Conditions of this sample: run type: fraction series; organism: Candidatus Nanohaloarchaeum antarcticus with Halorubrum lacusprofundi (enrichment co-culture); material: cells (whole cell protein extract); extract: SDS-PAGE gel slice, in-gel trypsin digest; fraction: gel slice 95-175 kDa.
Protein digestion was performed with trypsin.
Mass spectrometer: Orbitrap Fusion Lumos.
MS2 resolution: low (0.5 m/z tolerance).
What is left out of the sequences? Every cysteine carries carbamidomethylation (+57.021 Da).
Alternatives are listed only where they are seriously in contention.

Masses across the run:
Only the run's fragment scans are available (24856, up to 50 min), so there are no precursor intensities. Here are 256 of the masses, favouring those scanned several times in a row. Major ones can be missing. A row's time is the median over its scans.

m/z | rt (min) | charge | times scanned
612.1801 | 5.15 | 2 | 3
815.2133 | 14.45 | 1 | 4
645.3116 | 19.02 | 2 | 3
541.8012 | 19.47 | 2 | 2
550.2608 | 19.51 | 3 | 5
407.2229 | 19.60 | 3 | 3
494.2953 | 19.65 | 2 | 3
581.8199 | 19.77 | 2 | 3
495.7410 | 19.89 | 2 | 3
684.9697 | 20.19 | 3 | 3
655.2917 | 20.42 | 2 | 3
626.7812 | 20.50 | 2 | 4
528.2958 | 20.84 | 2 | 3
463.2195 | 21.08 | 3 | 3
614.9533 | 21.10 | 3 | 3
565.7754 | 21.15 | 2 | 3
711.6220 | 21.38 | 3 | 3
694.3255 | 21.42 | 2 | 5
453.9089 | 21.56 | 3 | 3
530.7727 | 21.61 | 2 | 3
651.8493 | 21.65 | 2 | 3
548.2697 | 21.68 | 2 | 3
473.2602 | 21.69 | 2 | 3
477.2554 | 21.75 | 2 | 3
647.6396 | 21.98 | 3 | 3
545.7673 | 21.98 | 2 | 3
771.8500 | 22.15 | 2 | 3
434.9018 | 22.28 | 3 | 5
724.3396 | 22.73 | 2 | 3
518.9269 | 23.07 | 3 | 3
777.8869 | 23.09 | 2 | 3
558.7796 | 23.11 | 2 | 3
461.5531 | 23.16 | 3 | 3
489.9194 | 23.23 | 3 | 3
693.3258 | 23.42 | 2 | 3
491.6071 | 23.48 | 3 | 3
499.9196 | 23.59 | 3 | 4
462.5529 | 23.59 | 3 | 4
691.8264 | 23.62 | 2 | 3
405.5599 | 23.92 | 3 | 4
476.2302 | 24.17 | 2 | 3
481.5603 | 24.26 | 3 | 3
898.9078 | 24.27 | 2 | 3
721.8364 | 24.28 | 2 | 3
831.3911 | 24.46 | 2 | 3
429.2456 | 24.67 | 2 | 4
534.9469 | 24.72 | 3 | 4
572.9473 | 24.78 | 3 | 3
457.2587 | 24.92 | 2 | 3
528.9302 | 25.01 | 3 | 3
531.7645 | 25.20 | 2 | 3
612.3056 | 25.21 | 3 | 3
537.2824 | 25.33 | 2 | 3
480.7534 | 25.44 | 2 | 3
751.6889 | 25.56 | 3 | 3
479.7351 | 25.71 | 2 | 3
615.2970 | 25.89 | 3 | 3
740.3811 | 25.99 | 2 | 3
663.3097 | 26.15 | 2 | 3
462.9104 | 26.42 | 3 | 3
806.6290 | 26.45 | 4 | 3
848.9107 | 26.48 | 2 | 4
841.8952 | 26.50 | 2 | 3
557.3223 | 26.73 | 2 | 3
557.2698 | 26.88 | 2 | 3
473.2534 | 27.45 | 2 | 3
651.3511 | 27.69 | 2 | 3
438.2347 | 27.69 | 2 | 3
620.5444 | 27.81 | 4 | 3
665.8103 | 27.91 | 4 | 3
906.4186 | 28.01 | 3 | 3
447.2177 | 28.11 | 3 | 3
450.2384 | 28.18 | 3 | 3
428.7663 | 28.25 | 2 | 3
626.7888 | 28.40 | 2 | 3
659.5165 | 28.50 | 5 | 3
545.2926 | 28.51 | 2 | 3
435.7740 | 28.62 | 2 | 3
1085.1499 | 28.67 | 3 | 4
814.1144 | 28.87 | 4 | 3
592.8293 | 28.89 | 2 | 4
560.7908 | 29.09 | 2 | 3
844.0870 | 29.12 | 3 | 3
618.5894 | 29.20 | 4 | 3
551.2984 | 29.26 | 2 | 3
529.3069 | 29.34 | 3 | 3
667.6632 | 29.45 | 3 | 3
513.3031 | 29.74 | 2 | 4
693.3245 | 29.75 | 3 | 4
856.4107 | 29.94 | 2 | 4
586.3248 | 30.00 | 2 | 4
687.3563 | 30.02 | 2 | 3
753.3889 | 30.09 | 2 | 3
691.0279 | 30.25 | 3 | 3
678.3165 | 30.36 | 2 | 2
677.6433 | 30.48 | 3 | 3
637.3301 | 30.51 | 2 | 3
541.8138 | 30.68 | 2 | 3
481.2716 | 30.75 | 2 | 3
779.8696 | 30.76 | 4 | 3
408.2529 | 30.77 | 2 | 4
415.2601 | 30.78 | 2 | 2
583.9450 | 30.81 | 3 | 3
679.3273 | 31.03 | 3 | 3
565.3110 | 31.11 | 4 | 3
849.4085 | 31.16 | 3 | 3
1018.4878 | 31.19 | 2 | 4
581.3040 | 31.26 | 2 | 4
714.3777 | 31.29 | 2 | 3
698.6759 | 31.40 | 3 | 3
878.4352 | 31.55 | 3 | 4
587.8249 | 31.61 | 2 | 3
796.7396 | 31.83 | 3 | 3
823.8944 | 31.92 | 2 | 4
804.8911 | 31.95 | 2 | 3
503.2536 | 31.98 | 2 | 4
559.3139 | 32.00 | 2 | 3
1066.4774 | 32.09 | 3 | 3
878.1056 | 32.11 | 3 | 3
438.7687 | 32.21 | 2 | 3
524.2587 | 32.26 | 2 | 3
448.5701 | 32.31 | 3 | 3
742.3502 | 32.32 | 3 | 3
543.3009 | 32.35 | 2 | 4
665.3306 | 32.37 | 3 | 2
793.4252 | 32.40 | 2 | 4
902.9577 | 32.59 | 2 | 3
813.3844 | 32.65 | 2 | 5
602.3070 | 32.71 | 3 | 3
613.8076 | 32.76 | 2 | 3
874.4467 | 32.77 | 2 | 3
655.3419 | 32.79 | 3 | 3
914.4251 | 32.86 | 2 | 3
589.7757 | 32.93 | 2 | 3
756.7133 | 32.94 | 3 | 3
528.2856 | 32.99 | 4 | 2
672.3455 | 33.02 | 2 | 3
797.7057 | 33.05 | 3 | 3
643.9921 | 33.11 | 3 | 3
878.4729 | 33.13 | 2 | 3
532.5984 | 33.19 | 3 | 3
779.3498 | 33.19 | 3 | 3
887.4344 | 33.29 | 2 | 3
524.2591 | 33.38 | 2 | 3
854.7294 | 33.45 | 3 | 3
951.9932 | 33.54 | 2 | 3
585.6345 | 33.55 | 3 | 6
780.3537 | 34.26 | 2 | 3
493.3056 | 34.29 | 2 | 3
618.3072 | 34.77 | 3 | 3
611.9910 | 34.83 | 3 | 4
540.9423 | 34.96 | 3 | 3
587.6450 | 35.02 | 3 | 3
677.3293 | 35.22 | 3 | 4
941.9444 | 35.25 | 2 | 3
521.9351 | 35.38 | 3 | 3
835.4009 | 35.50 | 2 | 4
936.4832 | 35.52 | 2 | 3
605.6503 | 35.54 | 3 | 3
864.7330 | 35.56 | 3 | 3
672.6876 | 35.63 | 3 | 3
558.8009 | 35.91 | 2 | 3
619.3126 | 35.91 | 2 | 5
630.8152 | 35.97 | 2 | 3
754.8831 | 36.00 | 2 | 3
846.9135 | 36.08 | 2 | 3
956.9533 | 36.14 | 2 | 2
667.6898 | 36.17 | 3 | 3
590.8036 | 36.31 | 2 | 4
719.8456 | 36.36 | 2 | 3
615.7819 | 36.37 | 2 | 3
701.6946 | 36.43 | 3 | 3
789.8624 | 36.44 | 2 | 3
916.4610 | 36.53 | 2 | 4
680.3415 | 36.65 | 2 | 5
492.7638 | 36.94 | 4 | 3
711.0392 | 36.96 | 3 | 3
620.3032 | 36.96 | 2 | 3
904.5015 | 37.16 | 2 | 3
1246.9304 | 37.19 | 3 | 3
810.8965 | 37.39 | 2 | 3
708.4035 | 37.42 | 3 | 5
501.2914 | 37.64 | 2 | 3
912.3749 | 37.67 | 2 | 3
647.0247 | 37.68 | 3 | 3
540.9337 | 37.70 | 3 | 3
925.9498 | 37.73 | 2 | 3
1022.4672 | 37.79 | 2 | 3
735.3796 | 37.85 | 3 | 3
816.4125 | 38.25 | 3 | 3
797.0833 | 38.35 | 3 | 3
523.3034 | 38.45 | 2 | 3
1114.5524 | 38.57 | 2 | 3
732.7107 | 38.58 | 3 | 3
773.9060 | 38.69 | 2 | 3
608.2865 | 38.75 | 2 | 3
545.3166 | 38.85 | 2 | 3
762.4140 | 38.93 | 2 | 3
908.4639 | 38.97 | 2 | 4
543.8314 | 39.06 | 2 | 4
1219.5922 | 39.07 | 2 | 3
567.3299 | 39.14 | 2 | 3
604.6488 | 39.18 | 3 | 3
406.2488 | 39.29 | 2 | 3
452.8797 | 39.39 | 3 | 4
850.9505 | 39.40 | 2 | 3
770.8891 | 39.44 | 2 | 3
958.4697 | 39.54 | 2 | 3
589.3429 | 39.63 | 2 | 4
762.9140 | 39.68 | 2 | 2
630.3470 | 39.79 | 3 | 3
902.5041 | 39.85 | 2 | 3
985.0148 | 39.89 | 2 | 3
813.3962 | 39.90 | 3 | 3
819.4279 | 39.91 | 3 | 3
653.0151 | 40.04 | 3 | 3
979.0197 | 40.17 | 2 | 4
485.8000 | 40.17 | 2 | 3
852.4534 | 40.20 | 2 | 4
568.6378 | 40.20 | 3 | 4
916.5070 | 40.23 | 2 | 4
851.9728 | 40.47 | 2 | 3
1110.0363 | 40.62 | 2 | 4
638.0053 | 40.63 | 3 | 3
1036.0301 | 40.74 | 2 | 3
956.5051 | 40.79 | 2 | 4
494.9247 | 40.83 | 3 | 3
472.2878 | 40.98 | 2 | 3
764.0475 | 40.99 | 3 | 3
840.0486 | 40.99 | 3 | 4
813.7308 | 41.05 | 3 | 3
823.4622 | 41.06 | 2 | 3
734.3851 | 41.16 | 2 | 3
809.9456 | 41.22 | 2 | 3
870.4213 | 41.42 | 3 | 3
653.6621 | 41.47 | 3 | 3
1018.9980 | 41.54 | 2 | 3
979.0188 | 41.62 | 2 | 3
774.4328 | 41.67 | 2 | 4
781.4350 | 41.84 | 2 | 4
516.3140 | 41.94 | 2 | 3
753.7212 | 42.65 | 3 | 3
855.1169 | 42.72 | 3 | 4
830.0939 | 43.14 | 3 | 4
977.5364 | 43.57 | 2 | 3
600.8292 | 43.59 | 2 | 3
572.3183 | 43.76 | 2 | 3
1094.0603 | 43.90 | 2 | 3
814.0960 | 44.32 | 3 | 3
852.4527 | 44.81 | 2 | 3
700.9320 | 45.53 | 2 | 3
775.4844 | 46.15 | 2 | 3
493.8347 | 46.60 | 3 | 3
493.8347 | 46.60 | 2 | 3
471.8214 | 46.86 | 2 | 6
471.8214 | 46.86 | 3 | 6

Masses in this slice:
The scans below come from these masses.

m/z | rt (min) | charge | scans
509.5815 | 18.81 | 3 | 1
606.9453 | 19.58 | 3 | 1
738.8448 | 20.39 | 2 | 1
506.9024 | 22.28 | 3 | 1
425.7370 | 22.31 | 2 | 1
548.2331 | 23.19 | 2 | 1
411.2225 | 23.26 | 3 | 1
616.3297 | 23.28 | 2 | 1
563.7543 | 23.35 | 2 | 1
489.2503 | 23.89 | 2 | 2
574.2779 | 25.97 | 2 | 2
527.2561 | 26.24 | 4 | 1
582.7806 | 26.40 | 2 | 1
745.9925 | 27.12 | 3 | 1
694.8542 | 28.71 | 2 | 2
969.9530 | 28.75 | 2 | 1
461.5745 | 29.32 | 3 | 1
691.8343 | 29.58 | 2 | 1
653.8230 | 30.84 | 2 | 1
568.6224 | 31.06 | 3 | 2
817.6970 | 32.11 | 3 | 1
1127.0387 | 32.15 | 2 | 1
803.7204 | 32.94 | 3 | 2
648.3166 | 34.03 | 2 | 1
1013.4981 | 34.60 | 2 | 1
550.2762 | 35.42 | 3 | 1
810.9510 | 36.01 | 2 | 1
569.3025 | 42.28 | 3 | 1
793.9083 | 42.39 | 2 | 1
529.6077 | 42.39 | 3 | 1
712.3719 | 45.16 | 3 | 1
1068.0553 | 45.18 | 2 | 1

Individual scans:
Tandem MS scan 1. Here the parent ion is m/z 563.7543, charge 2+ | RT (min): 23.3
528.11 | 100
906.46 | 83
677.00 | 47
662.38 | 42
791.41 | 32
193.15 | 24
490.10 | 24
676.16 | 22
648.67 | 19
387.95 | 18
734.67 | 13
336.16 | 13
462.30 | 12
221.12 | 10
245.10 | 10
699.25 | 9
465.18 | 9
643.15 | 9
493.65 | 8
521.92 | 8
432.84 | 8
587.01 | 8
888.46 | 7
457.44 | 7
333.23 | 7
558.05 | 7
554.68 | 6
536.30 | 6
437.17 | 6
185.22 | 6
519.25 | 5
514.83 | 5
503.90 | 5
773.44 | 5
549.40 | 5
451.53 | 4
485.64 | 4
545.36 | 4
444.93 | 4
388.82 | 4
Peak identities: 333.23 [y3] | 462.30 [y4] | 662.38 [y6] | 791.41 [y7] | 906.46 [y8] | 221.12 [b2] | 336.16 [b3] | 465.18 [b4] | 245.10 [y2-NH3] | 545.36 [y5-H2O] | 773.44 [y7-H2O] | 888.46 [y8-H2O] | 193.15 [a2] | 437.17 [a4] | 536.30 [a5]
Candidate sequences:
1. GYDEVTEASR (prob. 99%)

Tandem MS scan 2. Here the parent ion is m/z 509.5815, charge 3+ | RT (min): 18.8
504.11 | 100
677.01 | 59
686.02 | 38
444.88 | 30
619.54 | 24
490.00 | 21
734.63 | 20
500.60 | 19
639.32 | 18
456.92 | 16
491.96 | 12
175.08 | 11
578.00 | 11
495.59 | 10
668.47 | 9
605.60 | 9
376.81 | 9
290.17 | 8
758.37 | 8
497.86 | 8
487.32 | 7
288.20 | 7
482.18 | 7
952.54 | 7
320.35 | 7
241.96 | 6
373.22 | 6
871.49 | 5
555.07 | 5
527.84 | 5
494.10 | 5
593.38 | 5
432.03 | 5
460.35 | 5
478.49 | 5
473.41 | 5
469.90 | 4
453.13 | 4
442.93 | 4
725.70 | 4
Peak identities: 175.08 [y1] | 290.17 [y2] | 288.20 [y4++] | 444.88 [y7++] | 578.00 [y9++] | 686.02 [y11++] | 373.22 [b3] | 639.32 [b5] | 320.35 [b5++] | 376.81 [b6++] | 952.54 [b8] | 555.07 [b9++] | 619.54 [b10++] | 677.01 [b11++] | 758.37 [y6-NH3] | 871.49 [y7-NH3]
Candidate sequences:
1. RSEHELAEREDR (prob. 99%)

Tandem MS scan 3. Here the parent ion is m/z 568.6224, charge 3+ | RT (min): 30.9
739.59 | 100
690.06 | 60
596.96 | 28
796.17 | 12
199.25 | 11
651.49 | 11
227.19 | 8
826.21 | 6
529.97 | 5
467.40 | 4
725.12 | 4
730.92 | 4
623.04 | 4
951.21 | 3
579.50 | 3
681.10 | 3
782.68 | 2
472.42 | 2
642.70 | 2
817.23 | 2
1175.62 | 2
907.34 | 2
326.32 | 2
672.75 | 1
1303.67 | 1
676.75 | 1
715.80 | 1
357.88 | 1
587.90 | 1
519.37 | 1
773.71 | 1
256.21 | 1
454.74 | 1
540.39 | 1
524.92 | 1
Peak identities: 467.40 [y7++] | 596.96 [y10++] | 690.06 [y11++] | 739.59 [y12++] | 796.17 [y13++] | 227.19 [b2] | 1175.62 [y10-NH3] | 199.25 [a2]
Candidate sequences:
1. LIVWGSDREECLAR (prob. 99%)

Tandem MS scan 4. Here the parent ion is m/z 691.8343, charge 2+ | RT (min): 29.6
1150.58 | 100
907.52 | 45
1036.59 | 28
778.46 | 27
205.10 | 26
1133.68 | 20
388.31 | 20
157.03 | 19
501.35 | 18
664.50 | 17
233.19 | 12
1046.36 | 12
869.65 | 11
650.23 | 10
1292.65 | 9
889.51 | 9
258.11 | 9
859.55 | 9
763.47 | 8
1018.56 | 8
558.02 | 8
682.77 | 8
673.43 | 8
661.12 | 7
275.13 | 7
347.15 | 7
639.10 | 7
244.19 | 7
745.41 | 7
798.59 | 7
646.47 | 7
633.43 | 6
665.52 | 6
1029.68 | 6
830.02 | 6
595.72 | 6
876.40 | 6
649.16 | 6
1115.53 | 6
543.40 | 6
Peak identities: 275.13 [y2] | 388.31 [y3] | 501.35 [y4] | 664.50 [y5] | 778.46 [y6] | 907.52 [y7] | 1036.59 [y8] | 1150.58 [y9] | 233.19 [b2] | 347.15 [b3] | 258.11 [y2-NH3] | 646.47 [y5-H2O] | 889.51 [y7-H2O] | 1018.56 [y8-H2O] | 205.10 [a2] | 682.77 [precursor-H2O++] | 665.52 [y5 M+1]
Candidate sequences:
1. TMNEENYLLQK (prob. 99%)

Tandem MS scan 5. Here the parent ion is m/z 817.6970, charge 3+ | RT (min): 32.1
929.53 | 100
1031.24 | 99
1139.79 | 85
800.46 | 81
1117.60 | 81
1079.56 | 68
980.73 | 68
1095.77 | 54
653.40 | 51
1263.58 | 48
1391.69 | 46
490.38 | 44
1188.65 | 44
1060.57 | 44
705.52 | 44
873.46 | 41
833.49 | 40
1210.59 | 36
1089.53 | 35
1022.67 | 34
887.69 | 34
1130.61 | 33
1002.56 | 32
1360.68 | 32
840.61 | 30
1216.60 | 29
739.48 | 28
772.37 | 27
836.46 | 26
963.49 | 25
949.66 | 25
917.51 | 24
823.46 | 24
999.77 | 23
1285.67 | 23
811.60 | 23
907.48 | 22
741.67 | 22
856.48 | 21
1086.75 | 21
Peak identities: 490.38 [y4] | 653.40 [y5] | 800.46 [y6] | 929.53 [y7] | 1060.57 [y8] | 1117.60 [y9] | 1188.65 [y10] | 1360.68 [y12] | 887.69 [y15++] | 980.73 [y16++] | 1031.24 [y17++] | 1095.77 [y18++] | 963.49 [b8] | 1263.58 [b11] | 1391.69 [b13] | 1285.67 [y11-H2O] | 1086.75 [y18-H2O++] | 1079.56 [b19-H2O++]
Candidate sequences:
1. SSSETWREQGDAGMEFYTIEK (prob. 99%)

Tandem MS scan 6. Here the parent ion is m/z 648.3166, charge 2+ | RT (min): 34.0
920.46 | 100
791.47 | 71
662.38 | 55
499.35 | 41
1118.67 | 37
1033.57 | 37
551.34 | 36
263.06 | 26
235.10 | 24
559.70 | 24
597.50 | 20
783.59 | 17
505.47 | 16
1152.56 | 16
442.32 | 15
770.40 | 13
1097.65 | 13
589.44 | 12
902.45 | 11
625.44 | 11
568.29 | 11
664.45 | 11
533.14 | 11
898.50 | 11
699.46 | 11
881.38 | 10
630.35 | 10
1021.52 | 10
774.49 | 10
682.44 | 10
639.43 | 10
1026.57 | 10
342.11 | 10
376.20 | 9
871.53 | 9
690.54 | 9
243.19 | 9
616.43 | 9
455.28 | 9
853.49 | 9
Peak identities: 442.32 [y4] | 499.35 [y5] | 662.38 [y6] | 791.47 [y7] | 920.46 [y8] | 1033.57 [y9] | 263.06 [b2] | 376.20 [b3] | 902.45 [y8-H2O] | 235.10 [a2] | 639.43 [precursor-H2O++]
Candidate sequences:
1. DFLEEYGPAVR (prob. 98%)

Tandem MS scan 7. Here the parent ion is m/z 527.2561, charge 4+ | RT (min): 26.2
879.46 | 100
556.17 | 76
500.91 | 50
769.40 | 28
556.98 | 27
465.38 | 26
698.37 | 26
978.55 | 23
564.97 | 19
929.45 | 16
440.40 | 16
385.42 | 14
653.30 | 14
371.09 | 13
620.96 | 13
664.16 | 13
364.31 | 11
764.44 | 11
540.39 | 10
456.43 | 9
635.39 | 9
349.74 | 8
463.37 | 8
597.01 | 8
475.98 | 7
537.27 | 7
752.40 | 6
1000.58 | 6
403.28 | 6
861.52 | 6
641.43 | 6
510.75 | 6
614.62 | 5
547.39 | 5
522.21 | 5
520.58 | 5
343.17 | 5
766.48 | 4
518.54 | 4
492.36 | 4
Peak identities: 403.28 [y3] | 540.39 [y4] | 641.43 [y5] | 698.37 [y6] | 349.74 [y6++] | 769.40 [y7] | 385.42 [y7++] | 929.45 [y8] | 465.38 [y8++] | 1000.58 [y9] | 500.91 [y9++] | 564.97 [y10++] | 614.62 [y11++] | 364.31 [b3] | 463.37 [b4] | 635.39 [b6] | 764.44 [b7] | 879.46 [b8] | 440.40 [b8++] | 978.55 [b9] | 752.40 [y7-NH3] | 861.52 [b8-H2O]
Candidate sequences:
1. LIHVGDEDVQACAGTHVER (prob. 99%)

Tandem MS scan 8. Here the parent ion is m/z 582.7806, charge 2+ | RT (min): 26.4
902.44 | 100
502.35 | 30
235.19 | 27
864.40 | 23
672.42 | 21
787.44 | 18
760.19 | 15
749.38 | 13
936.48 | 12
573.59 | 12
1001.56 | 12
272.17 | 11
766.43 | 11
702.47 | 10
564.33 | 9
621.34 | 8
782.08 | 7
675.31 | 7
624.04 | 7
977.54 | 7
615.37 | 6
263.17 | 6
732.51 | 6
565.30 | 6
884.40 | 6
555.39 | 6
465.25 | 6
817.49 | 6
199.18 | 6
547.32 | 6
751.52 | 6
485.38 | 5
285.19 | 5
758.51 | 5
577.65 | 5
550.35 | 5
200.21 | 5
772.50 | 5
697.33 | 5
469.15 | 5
Peak identities: 502.35 [y4] | 615.37 [y5] | 672.42 [y6] | 787.44 [y7] | 902.44 [y8] | 1001.56 [y9] | 263.17 [b2] | 550.35 [b5] | 884.40 [y8-H2O] | 235.19 [a2] | 465.25 [a4] | 573.59 [precursor-H2O++]
Candidate sequences:
1. YVDDGLPETR (prob. 99%)

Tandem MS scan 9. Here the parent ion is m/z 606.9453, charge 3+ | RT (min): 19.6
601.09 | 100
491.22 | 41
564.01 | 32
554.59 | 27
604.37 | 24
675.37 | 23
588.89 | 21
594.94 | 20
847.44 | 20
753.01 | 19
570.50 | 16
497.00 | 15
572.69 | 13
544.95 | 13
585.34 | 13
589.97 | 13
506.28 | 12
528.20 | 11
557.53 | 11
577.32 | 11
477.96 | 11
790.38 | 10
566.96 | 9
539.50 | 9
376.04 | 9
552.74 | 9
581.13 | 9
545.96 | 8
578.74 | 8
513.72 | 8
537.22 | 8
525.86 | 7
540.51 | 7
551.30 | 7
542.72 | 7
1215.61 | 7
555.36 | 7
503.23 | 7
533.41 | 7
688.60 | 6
Peak identities: 491.22 [y4] | 604.37 [y5] | 675.37 [y6] | 790.38 [y7] | 847.44 [y8] | 688.60 [y13++] | 753.01 [y14++] | 544.95 [y15+++] | 1215.61 [b12] | 477.96 [b9-H2O++] | 506.28 [b10-H2O++] | 564.01 [y16+++ or b11-H2O++] | 572.69 [b11++ or y11-H2O++] | 601.09 [precursor-H2O+++]
Candidate sequences:
1. EGKERGEGEGDAIDNSR (prob. 99%)

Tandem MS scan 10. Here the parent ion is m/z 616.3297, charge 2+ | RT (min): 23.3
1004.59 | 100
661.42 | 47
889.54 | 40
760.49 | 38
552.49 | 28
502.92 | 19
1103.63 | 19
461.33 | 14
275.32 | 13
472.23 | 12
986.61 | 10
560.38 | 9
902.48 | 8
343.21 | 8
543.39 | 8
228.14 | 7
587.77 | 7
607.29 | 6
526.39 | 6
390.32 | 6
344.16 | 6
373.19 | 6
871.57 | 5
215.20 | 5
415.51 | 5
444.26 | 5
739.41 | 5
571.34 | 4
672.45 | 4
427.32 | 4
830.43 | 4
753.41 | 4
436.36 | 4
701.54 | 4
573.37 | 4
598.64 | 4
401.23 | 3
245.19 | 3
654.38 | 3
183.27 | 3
Peak identities: 275.32 [y2] | 390.32 [y3] | 461.33 [y4] | 560.38 [y5] | 661.42 [y6] | 760.49 [y7] | 889.54 [y8] | 1004.59 [y9] | 502.92 [y9++] | 1103.63 [y10] | 552.49 [y10++] | 587.77 [y11++] | 228.14 [b3] | 343.21 [b4] | 472.23 [b5] | 571.34 [b6] | 672.45 [b7] | 373.19 [y3-NH3] | 871.57 [y8-H2O] | 436.36 [y8-H2O++] | 986.61 [y9-H2O] | 654.38 [b7-H2O] | 753.41 [b8-H2O] | 607.29 [precursor-H2O++]
Candidate sequences:
1. GAVDEVTVADKK (prob. 99%)

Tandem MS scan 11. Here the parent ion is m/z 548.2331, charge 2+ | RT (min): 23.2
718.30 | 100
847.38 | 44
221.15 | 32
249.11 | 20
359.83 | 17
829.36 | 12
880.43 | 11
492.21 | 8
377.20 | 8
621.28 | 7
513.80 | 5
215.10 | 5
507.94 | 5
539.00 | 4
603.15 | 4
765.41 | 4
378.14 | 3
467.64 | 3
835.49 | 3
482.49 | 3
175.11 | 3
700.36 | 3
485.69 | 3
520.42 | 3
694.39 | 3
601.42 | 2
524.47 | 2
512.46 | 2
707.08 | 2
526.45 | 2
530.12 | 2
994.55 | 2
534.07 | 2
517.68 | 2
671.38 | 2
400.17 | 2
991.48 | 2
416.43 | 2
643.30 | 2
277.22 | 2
Peak identities: 175.11 [y1] | 377.20 [y3] | 492.21 [y4] | 621.28 [y5] | 718.30 [y6] | 359.83 [y6++] | 847.38 [y7] | 994.55 [y8] | 249.11 [b2] | 378.14 [b3] | 603.15 [y5-H2O] | 700.36 [y6-H2O] | 829.36 [y7-H2O] | 221.15 [a2]
Candidate sequences:
1. TFEPEDSDR (prob. 99%)

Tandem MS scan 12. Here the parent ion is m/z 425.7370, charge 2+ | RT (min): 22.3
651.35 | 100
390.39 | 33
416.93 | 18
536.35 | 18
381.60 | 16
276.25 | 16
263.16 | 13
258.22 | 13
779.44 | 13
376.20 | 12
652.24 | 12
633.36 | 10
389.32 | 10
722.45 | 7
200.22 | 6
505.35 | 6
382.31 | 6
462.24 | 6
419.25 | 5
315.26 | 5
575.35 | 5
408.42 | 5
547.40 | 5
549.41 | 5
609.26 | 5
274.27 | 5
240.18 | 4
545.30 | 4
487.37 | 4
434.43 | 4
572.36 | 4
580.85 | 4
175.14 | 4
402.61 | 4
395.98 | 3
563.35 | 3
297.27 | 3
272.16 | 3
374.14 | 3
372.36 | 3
Peak identities: 276.25 [y2] | 389.32 [y3] | 536.35 [y4] | 651.35 [y5] | 779.44 [y6] | 390.39 [y6++] | 200.22 [b2] | 315.26 [b3] | 462.24 [b4] | 575.35 [b5] | 258.22 [y2-H2O] | 633.36 [y5-H2O] | 297.27 [b3-H2O] | 547.40 [a5] | 416.93 [precursor-H2O++] | 652.24 [y5 M+1]
Candidate sequences:
1. AKDFIEK (prob. 99%)

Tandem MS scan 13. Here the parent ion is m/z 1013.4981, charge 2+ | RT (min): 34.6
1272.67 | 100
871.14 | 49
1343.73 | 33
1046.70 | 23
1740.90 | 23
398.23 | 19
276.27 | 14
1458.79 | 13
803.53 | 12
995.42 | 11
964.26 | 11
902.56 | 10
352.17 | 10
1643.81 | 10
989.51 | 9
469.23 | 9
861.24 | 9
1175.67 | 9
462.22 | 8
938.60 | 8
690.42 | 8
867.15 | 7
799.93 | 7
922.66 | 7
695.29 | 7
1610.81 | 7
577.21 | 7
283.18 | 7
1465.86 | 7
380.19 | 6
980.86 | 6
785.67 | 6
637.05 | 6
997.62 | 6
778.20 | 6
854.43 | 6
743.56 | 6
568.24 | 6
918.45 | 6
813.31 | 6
Peak identities: 276.27 [y2] | 462.22 [y4] | 577.21 [y5] | 690.42 [y6] | 803.53 [y7] | 902.56 [y8] | 989.51 [y9] | 1046.70 [y10] | 1175.67 [y11] | 1272.67 [y12] | 637.05 [y12++] | 1343.73 [y13] | 1458.79 [y14] | 1643.81 [y17] | 1740.90 [y18] | 871.14 [y18++] | 964.26 [y19++] | 568.24 [b6] | 469.23 [a5]
Candidate sequences:
1. VWPGGADAPEGSVLIDADTR (prob. 99%)

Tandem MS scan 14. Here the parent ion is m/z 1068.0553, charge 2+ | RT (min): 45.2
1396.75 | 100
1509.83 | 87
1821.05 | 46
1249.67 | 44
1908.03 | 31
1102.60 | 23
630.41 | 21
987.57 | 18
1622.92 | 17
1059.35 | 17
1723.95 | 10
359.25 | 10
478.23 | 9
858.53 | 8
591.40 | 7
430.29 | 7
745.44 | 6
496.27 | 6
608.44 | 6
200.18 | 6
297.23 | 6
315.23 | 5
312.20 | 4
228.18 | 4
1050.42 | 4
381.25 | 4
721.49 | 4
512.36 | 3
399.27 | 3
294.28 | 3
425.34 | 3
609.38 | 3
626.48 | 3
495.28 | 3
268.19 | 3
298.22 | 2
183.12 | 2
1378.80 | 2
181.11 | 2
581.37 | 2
Peak identities: 359.25 [y3] | 430.29 [y4] | 630.41 [y6] | 745.44 [y7] | 987.57 [y9] | 1102.60 [y10] | 1249.67 [y11] | 1396.75 [y12] | 1509.83 [y13] | 1622.92 [y14] | 1723.95 [y15] | 1821.05 [y16] | 1908.03 [y17] | 228.18 [b2] | 315.23 [b3] | 626.48 [b6] | 1378.80 [y12-H2O] | 297.23 [b3-H2O] | 495.28 [b5-H2O] | 496.27 [b5-NH3] | 608.44 [b6-H2O] | 721.49 [b7-H2O] | 200.18 [a2] | 1059.35 [precursor-H2O++]
Candidate sequences:
1. QVSPTIIFFDELDSLAPSR (prob. 99%)

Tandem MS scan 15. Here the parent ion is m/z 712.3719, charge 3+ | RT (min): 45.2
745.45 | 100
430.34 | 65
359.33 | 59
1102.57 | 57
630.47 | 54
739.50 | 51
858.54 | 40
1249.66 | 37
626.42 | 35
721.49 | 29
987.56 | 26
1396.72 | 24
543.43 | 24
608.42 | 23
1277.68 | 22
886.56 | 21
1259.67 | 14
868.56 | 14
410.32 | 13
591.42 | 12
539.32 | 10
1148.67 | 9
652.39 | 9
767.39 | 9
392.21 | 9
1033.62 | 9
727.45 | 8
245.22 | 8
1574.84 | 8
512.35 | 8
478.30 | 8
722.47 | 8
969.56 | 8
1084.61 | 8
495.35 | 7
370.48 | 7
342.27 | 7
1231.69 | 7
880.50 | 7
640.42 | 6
Same neutral mass as scan 14, at another charge and at about the same time. Recurring here: scan 14's y3, y4, y6, y7, y9, y10, y11 and y12.
Peak identities: 359.33 [y3] | 430.34 [y4] | 543.43 [y5] | 630.47 [y6] | 745.45 [y7] | 858.54 [y8] | 987.56 [y9] | 1102.57 [y10] | 1249.66 [y11] | 1396.72 [y12] | 626.42 [b6] | 739.50 [b7] | 370.48 [b7++] | 886.56 [b8] | 1033.62 [b9] | 1148.67 [b10] | 1277.68 [b11] | 245.22 [y2-NH3] | 342.27 [y3-NH3] | 727.45 [y7-H2O] | 969.56 [y9-H2O] | 1084.61 [y10-H2O] | 1231.69 [y11-H2O] | 495.35 [b5-H2O] | 608.42 [b6-H2O] | 721.49 [b7-H2O] | 868.56 [b8-H2O] | 1259.67 [b11-H2O] | 1574.84 [b14-H2O]
Candidate sequences:
1. QVSPTIIFFDELDSLAPSR (prob. 99%)

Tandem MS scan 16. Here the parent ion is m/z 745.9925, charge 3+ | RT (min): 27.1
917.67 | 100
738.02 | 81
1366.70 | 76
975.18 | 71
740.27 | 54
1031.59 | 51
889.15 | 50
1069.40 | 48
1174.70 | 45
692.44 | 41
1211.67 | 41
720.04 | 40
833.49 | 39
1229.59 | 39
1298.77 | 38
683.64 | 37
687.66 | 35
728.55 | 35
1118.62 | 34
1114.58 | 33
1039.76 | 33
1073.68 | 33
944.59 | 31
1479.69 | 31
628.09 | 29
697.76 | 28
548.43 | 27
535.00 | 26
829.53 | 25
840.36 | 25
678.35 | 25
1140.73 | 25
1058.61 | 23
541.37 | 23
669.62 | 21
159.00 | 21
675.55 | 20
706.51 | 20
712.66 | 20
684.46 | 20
Peak identities: 541.37 [y4] | 678.35 [y5] | 1114.58 [y9] | 1229.59 [y10] | 1366.70 [y11] | 683.64 [y11++] | 1479.69 [y12] | 840.36 [y14++] | 889.15 [y15++] | 917.67 [y16++] | 975.18 [y17++] | 1039.76 [y18++] | 712.66 [y19+++] | 159.00 [b2] | 697.76 [b19+++] | 706.51 [y19-H2O+++]
Candidate sequences:
1. TGEDGPTVIHDGDTYHFCSK (prob. 99%)

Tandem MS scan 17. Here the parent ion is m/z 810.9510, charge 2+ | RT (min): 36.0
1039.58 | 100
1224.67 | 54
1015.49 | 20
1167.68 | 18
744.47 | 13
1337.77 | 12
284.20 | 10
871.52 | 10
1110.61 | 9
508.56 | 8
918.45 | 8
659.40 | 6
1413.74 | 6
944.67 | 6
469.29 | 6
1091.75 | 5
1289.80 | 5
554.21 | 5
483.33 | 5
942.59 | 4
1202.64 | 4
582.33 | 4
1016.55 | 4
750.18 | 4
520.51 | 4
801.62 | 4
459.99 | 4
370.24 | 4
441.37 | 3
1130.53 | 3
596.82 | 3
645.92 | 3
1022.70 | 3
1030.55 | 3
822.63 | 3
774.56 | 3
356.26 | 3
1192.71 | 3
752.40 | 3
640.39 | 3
Peak identities: 659.40 [y5] | 774.56 [y6] | 871.52 [y7] | 942.59 [y8] | 1039.58 [y9] | 520.51 [y9++] | 1110.61 [y10] | 1167.68 [y11] | 1224.67 [y12] | 1337.77 [y13] | 284.20 [b3] | 582.33 [b7] | 1091.75 [b12] | 1022.70 [y9-NH3] | 752.40 [y15-H2O++] | 944.67 [b11-H2O] | 483.33 [a6] | 1289.80 [a14]
Candidate sequences:
1. VALLGGAPAPDELIER (prob. 99%)

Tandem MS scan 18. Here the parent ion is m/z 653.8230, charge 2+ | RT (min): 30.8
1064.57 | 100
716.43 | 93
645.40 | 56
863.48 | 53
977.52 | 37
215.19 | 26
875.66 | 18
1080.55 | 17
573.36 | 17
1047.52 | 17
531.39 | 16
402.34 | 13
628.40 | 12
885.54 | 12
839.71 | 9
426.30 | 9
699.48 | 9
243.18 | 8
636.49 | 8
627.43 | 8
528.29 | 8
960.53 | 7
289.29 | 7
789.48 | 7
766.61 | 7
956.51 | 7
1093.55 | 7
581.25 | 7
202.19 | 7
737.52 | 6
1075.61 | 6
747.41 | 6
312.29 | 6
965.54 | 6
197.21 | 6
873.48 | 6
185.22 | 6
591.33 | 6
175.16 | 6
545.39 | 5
Peak identities: 175.16 [y1] | 289.29 [y2] | 402.34 [y3] | 531.39 [y4] | 645.40 [y5] | 716.43 [y6] | 863.48 [y7] | 977.52 [y8] | 1064.57 [y9] | 243.18 [b2] | 591.33 [b5] | 627.43 [y5-H2O] | 628.40 [y5-NH3] | 699.48 [y6-NH3] | 960.53 [y8-NH3] | 1047.52 [y9-NH3] | 312.29 [b3-H2O] | 426.30 [b4-H2O] | 573.36 [b5-H2O] | 215.19 [a2]
Candidate sequences:
1. ELSNFANELNR (prob. 99%)

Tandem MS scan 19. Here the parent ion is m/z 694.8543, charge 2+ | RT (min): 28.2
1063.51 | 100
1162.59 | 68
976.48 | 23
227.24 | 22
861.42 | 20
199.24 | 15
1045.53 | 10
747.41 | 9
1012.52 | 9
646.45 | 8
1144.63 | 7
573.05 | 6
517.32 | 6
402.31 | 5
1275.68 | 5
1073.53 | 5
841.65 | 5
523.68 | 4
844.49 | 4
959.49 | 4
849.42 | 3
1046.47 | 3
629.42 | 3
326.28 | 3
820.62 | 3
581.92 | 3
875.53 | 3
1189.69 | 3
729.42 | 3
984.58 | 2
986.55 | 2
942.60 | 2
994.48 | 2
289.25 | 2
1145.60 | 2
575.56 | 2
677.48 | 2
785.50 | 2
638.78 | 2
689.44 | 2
Peak identities: 289.25 [y2] | 402.31 [y3] | 517.32 [y4] | 646.45 [y5] | 747.41 [y6] | 861.42 [y7] | 976.48 [y8] | 1063.51 [y9] | 1162.59 [y10] | 581.92 [y10++] | 1275.68 [y11] | 227.24 [b2] | 326.28 [b3] | 729.42 [y6-H2O] | 1045.53 [y9-H2O] | 1144.63 [y10-H2O] | 199.24 [a2]
Candidate sequences:
1. LLVSDNTEDLNR (prob. 99%)

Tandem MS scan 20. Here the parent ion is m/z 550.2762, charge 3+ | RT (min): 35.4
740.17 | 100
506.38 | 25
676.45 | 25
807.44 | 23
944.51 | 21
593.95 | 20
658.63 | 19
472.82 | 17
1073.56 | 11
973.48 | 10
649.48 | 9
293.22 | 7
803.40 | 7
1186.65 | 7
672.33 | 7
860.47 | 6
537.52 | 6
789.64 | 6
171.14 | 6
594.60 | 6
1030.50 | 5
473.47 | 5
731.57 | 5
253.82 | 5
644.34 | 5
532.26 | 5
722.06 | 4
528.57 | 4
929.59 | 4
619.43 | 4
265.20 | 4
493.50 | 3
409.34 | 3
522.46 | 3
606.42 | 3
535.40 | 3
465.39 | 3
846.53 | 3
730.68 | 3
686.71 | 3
Peak identities: 409.34 [y3] | 506.38 [y4] | 253.82 [y4++] | 619.43 [y5] | 676.45 [y6] | 807.44 [y7] | 944.51 [y8] | 472.82 [y8++] | 1073.56 [y9] | 537.52 [y9++] | 1186.65 [y10] | 593.95 [y10++] | 658.63 [y11++] | 740.17 [y12++] | 789.64 [y13++] | 171.14 [b2] | 973.48 [b8] | 1030.50 [b9] | 649.48 [y11-H2O++]
Candidate sequences:
1. AVYELEHMGLPFSR (prob. 99%)

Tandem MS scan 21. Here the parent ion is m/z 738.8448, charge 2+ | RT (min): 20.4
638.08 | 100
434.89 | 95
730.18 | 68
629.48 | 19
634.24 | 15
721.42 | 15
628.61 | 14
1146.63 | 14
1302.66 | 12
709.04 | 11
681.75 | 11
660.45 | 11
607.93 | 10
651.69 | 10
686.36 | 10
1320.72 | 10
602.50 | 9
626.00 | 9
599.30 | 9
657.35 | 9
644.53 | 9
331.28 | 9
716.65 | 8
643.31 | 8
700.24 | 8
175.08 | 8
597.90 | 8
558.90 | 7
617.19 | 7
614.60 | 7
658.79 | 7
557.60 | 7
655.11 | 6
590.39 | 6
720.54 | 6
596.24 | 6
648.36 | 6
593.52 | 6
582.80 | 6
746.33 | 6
Peak identities: 660.45 [y5] | 434.89 [y7++] | 1146.63 [y9] | 602.50 [y10++] | 638.08 [y11++] | 746.33 [b7] | 1302.66 [b12] | 593.52 [y10-H2O++] | 686.36 [y12-H2O++] | 331.28 [y2 or b4] | 730.18 [precursor-H2O++]
Candidate sequences:
1. SDAGYDHATVERR (prob. 99%)

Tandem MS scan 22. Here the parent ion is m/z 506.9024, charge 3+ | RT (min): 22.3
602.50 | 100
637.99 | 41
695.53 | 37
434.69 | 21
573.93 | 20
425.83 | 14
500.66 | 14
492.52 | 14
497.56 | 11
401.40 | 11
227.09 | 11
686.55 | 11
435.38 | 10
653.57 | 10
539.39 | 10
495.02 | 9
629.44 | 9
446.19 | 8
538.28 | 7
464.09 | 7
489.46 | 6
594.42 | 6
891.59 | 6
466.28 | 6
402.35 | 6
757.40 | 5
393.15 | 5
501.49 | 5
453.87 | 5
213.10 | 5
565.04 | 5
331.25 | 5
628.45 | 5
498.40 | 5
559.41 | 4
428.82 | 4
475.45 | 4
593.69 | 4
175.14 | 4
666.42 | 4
Compared with scan 21, the neutral mass is about 42.01 Da heavier. Shared peaks include scan 21's y7++, y10++ and y11++.
Peak identities: 175.14 [y1] | 331.25 [y2] | 559.41 [y4] | 434.69 [y7++] | 492.52 [y8++] | 573.93 [y9++] | 602.50 [y10++] | 637.99 [y11++] | 695.53 [y12++] | 464.09 [y12+++] | 686.55 [y12-H2O++] | 227.09 [b2-H2O] | 425.83 [y11+++ or y7-H2O++]
Candidate sequences:
1. [Acetyl]-SDAGYDHATVERR (prob. 99%)

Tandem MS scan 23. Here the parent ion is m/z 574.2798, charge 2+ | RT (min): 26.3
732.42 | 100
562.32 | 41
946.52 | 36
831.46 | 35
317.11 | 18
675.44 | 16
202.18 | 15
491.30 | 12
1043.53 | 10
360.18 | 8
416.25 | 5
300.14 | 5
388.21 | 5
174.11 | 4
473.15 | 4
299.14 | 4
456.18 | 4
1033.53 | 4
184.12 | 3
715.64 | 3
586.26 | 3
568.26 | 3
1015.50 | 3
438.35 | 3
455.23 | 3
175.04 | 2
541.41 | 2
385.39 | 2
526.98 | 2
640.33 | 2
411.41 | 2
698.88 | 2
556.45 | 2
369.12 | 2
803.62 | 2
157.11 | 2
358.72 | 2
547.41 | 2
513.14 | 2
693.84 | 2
Peak identities: 360.18 [y3] | 491.30 [y4] | 562.32 [y5] | 675.44 [y6] | 732.42 [y7] | 831.46 [y8] | 946.52 [y9] | 1033.53 [y10] | 202.18 [b2] | 317.11 [b3] | 416.25 [b4] | 473.15 [b5] | 586.26 [b6] | 157.11 [y1-H2O] | 1015.50 [y10-H2O] | 184.12 [b2-H2O] | 299.14 [b3-H2O] | 300.14 [b3-NH3] | 455.23 [b5-H2O] | 456.18 [b5-NH3] | 568.26 [b6-H2O] | 640.33 [b7-NH3] | 174.11 [a2] | 388.21 [a4]
Candidate sequences:
1. NSDVGIAMGQR (prob. 99%)

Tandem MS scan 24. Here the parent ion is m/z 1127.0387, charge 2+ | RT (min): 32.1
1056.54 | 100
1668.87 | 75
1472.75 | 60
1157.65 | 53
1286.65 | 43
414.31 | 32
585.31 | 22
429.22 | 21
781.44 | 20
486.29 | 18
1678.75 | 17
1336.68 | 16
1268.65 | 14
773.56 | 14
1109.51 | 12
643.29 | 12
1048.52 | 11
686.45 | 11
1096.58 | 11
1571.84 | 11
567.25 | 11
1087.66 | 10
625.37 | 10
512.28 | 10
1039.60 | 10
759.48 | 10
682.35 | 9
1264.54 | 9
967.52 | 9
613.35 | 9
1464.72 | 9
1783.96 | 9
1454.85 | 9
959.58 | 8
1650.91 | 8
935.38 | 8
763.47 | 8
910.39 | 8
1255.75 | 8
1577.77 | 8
Peak identities: 414.31 [y4] | 686.45 [y7] | 773.56 [y8] | 959.58 [y10] | 1056.54 [y11] | 1157.65 [y12] | 1286.65 [y13] | 1472.75 [y14] | 1571.84 [y15] | 1668.87 [y16] | 1783.96 [y17] | 585.31 [b6] | 682.35 [b7] | 781.44 [b8] | 967.52 [b9] | 1096.58 [b10] | 1039.60 [y11-NH3] | 1268.65 [y13-H2O] | 1454.85 [y14-H2O] | 1650.91 [y16-H2O] | 567.25 [b6-H2O] | 763.47 [b8-H2O]
Candidate sequences:
1. VGPDTDPVWETPGESGSQPGLK (prob. 99%)

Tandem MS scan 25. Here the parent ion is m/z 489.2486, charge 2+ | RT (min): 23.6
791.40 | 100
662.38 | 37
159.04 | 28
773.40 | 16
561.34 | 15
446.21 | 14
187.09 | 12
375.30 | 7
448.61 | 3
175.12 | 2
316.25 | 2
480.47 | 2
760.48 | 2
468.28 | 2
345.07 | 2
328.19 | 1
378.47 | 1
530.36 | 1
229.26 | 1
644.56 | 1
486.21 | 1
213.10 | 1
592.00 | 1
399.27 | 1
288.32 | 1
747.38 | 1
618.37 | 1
Peak identities: 175.12 [y1] | 375.30 [y3] | 446.21 [y4] | 561.34 [y5] | 662.38 [y6] | 791.40 [y7] | 187.09 [b2] | 316.25 [b3] | 773.40 [y7-H2O] | 159.04 [a2]
Candidate sequences:
1. SVETDASLR (prob. 99%)

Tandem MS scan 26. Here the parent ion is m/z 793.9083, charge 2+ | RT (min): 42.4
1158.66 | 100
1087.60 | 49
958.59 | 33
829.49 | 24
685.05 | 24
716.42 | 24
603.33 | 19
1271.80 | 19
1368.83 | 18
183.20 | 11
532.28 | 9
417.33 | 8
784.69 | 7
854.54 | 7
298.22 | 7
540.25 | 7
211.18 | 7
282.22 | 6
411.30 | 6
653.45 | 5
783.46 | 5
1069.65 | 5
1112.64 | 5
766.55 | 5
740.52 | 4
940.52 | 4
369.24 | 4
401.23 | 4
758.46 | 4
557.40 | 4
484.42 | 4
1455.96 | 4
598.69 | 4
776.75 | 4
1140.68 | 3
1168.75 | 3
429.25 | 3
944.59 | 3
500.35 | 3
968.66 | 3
Peak identities: 417.33 [y3] | 532.28 [y4] | 603.33 [y5] | 716.42 [y6] | 829.49 [y7] | 958.59 [y8] | 1087.60 [y9] | 1158.66 [y10] | 1271.80 [y11] | 1368.83 [y12] | 685.05 [y12++] | 1455.96 [y13] | 429.25 [b4] | 500.35 [b5] | 758.46 [b7] | 940.52 [y8-H2O] | 1069.65 [y9-H2O] | 1140.68 [y10-H2O] | 298.22 [b3-H2O] | 411.30 [b4-H2O] | 401.23 [a4]
Candidate sequences:
1. MSPIAEELLADIER (prob. 99%)

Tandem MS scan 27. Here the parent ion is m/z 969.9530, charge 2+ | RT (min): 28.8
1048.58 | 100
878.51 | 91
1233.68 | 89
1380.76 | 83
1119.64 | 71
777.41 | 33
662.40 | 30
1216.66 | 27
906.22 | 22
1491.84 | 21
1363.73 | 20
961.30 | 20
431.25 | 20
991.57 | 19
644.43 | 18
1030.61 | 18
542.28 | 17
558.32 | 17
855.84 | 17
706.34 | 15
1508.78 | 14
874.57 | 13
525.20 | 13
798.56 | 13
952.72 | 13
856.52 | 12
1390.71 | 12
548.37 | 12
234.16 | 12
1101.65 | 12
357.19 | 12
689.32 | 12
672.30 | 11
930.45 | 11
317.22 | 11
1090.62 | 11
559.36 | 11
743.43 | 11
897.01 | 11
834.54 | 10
Peak identities: 234.16 [y2] | 548.37 [y5] | 662.40 [y6] | 777.41 [y7] | 878.51 [y8] | 991.57 [y9] | 1048.58 [y10] | 1119.64 [y11] | 1233.68 [y12] | 1380.76 [y13] | 1508.78 [y14] | 317.22 [b3] | 431.25 [b4] | 706.34 [b6] | 644.43 [y6-H2O] | 1030.61 [y10-H2O] | 1101.65 [y11-H2O] | 1216.66 [y12-NH3] | 1363.73 [y13-NH3] | 1491.84 [y14-NH3] | 542.28 [b5-NH3] | 689.32 [b6-NH3] | 930.45 [b9-H2O] | 961.30 [precursor-H2O++]
Candidate sequences:
1. MANNQFNAGITDNNSLSK (prob. 99%)

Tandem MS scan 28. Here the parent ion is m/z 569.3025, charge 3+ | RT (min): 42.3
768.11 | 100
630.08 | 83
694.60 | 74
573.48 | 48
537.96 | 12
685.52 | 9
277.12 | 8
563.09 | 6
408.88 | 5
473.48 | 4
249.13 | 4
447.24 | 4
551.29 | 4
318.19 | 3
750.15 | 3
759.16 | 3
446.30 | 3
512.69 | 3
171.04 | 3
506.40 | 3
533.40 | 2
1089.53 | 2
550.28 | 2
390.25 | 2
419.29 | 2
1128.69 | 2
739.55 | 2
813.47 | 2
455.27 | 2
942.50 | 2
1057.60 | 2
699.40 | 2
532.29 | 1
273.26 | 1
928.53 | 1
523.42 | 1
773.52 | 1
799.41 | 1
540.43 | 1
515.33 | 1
Peak identities: 446.30 [y4] | 408.88 [y7++] | 473.48 [y8++] | 537.96 [y9++] | 573.48 [y10++] | 630.08 [y11++] | 694.60 [y12++] | 768.11 [y13++] | 550.28 [y14+++] | 171.04 [b2] | 318.19 [b3] | 447.24 [b4] | 685.52 [y12-H2O++] | 563.09 [precursor-H2O+++]
Candidate sequences:
1. GLFELAEEVRDLASR as its M+1 isotope (prob. 99%)

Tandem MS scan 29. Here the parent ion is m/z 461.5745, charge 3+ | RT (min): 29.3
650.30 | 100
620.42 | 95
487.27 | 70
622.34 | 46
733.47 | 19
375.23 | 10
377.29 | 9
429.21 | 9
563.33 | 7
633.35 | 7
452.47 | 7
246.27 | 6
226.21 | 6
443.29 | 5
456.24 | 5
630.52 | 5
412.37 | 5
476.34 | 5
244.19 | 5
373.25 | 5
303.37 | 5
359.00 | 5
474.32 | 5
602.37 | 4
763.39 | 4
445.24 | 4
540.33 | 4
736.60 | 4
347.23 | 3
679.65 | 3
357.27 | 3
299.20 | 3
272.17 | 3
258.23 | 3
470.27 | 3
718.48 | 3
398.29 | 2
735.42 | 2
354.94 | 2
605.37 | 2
Peak identities: 246.27 [y2] | 377.29 [y3] | 476.34 [y4] | 563.33 [y5] | 620.42 [y6] | 733.47 [y7] | 272.17 [b2] | 373.25 [b3] | 487.27 [b4] | 650.30 [b5] | 763.39 [b6] | 470.27 [b4-NH3] | 633.35 [b5-NH3] | 622.34 [a5]
Candidate sequences:
1. RDTNYLGSVMVK (prob. 99%)

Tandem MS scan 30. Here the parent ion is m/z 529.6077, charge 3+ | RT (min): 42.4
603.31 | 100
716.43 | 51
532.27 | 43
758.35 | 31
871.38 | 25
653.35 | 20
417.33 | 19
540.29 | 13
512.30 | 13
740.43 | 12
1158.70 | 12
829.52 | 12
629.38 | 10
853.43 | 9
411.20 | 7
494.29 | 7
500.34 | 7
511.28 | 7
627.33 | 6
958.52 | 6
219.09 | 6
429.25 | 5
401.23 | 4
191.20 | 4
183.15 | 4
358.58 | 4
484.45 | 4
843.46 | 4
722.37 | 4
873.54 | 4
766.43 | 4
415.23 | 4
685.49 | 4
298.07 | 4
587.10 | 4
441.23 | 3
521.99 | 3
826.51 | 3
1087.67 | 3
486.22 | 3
Same neutral mass as scan 26, in a different charge state and at about the same time. Recurring here: that scan's y3, y4, y5, y6, y7, y8, y9 and y10.
Peak identities: 417.33 [y3] | 532.27 [y4] | 603.31 [y5] | 716.43 [y6] | 829.52 [y7] | 415.23 [y7++] | 958.52 [y8] | 1087.67 [y9] | 1158.70 [y10] | 219.09 [b2] | 429.25 [b4] | 500.34 [b5] | 629.38 [b6] | 758.35 [b7] | 871.38 [b8] | 627.33 [y11-H2O++] | 298.07 [b3-H2O] | 411.20 [b4-H2O] | 740.43 [b7-H2O] | 853.43 [b8-H2O] | 191.20 [a2] | 401.23 [a4]
Candidate sequences:
1. MSPIAEELLADIER (prob. 99%)

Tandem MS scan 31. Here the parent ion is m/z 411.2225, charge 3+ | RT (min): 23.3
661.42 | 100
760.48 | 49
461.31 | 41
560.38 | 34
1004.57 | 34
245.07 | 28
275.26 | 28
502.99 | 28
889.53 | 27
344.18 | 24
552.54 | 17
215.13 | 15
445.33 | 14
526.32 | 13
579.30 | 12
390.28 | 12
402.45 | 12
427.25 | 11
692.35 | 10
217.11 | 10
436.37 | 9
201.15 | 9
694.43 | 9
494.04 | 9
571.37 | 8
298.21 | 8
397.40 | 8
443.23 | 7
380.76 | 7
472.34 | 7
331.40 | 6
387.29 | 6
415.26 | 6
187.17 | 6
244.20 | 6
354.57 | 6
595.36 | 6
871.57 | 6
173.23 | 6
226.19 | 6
The same neutral mass as scan 10, at another charge and at about the same time. Recurring here: that scan's y4, y5, y6, y7, y8, y9, y9++ and y10++.
Peak identities: 275.26 [y2] | 390.28 [y3] | 461.31 [y4] | 560.38 [y5] | 661.42 [y6] | 331.40 [y6++] | 760.48 [y7] | 380.76 [y7++] | 889.53 [y8] | 445.33 [y8++] | 1004.57 [y9] | 502.99 [y9++] | 552.54 [y10++] | 472.34 [b5] | 571.37 [b6] | 443.23 [y4-H2O] | 871.57 [y8-H2O] | 436.37 [y8-H2O++] | 494.04 [y9-H2O++] | 579.30 [y11-NH3++ or y11-H2O++]
Candidate sequences:
1. GAVDEVTVADKK (prob. 99%)

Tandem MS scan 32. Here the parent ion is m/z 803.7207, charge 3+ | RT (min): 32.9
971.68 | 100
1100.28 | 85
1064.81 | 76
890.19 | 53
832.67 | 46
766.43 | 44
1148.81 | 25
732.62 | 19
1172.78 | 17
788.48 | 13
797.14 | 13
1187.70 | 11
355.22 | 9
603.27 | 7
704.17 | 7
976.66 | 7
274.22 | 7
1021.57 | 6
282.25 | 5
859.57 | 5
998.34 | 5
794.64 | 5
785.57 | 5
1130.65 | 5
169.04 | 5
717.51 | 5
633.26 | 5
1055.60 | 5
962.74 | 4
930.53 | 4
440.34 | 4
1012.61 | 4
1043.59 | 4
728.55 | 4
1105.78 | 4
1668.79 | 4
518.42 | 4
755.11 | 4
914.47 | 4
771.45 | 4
Peak identities: 274.22 [y2] | 603.27 [y5] | 717.51 [y6] | 930.53 [y8] | 732.62 [y13++] | 797.14 [y14++] | 832.67 [y15++] | 890.19 [y16++] | 971.68 [y17++] | 1064.81 [y18++] | 1100.28 [y19++] | 1148.81 [y20++] | 766.43 [y20+++] | 282.25 [b3] | 1012.61 [y9-NH3] | 1055.60 [y18-H2O++] | 440.34 [a4]
Candidate sequences:
1. IPAWYDAEGN[Deamidated]VYVGRNEAEVR (prob. 70%)
2. IPAWYDAEGNVYVGRN[Deamidated]EAEVR (prob. 20%)

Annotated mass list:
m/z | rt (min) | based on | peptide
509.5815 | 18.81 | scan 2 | RSEHELAEREDR
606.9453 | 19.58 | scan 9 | EGKERGEGEGDAIDNSR
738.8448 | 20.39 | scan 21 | SDAGYDHATVERR
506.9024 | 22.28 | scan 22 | [Acetyl]-SDAGYDHATVERR
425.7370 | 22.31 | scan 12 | AKDFIEK
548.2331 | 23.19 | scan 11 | TFEPEDSDR
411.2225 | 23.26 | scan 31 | GAVDEVTVADKK
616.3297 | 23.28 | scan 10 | GAVDEVTVADKK
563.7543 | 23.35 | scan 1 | GYDEVTEASR
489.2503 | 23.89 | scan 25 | SVETDASLR
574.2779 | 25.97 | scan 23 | NSDVGIAMGQR
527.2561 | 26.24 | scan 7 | LIHVGDEDVQACAGTHVER
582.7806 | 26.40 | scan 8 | YVDDGLPETR
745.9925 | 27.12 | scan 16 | TGEDGPTVIHDGDTYHFCSK
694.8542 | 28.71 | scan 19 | LLVSDNTEDLNR
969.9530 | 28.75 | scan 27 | MANNQFNAGITDNNSLSK
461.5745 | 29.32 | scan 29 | RDTNYLGSVMVK
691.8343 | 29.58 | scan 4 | TMNEENYLLQK
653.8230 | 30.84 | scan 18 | ELSNFANELNR
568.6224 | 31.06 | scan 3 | LIVWGSDREECLAR
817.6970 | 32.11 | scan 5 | SSSETWREQGDAGMEFYTIEK
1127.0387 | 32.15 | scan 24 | VGPDTDPVWETPGESGSQPGLK
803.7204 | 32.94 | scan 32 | IPAWYDAEGN[Deamidated]VYVGRNEAEVR (site uncertain)
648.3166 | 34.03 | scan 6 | DFLEEYGPAVR
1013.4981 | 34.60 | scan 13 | VWPGGADAPEGSVLIDADTR
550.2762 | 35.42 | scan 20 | AVYELEHMGLPFSR
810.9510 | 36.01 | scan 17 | VALLGGAPAPDELIER
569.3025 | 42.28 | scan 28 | GLFELAEEVRDLASR as its M+1 isotope
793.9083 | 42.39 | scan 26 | MSPIAEELLADIER
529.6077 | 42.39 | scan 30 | MSPIAEELLADIER
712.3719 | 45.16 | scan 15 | QVSPTIIFFDELDSLAPSR
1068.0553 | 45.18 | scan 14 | QVSPTIIFFDELDSLAPSR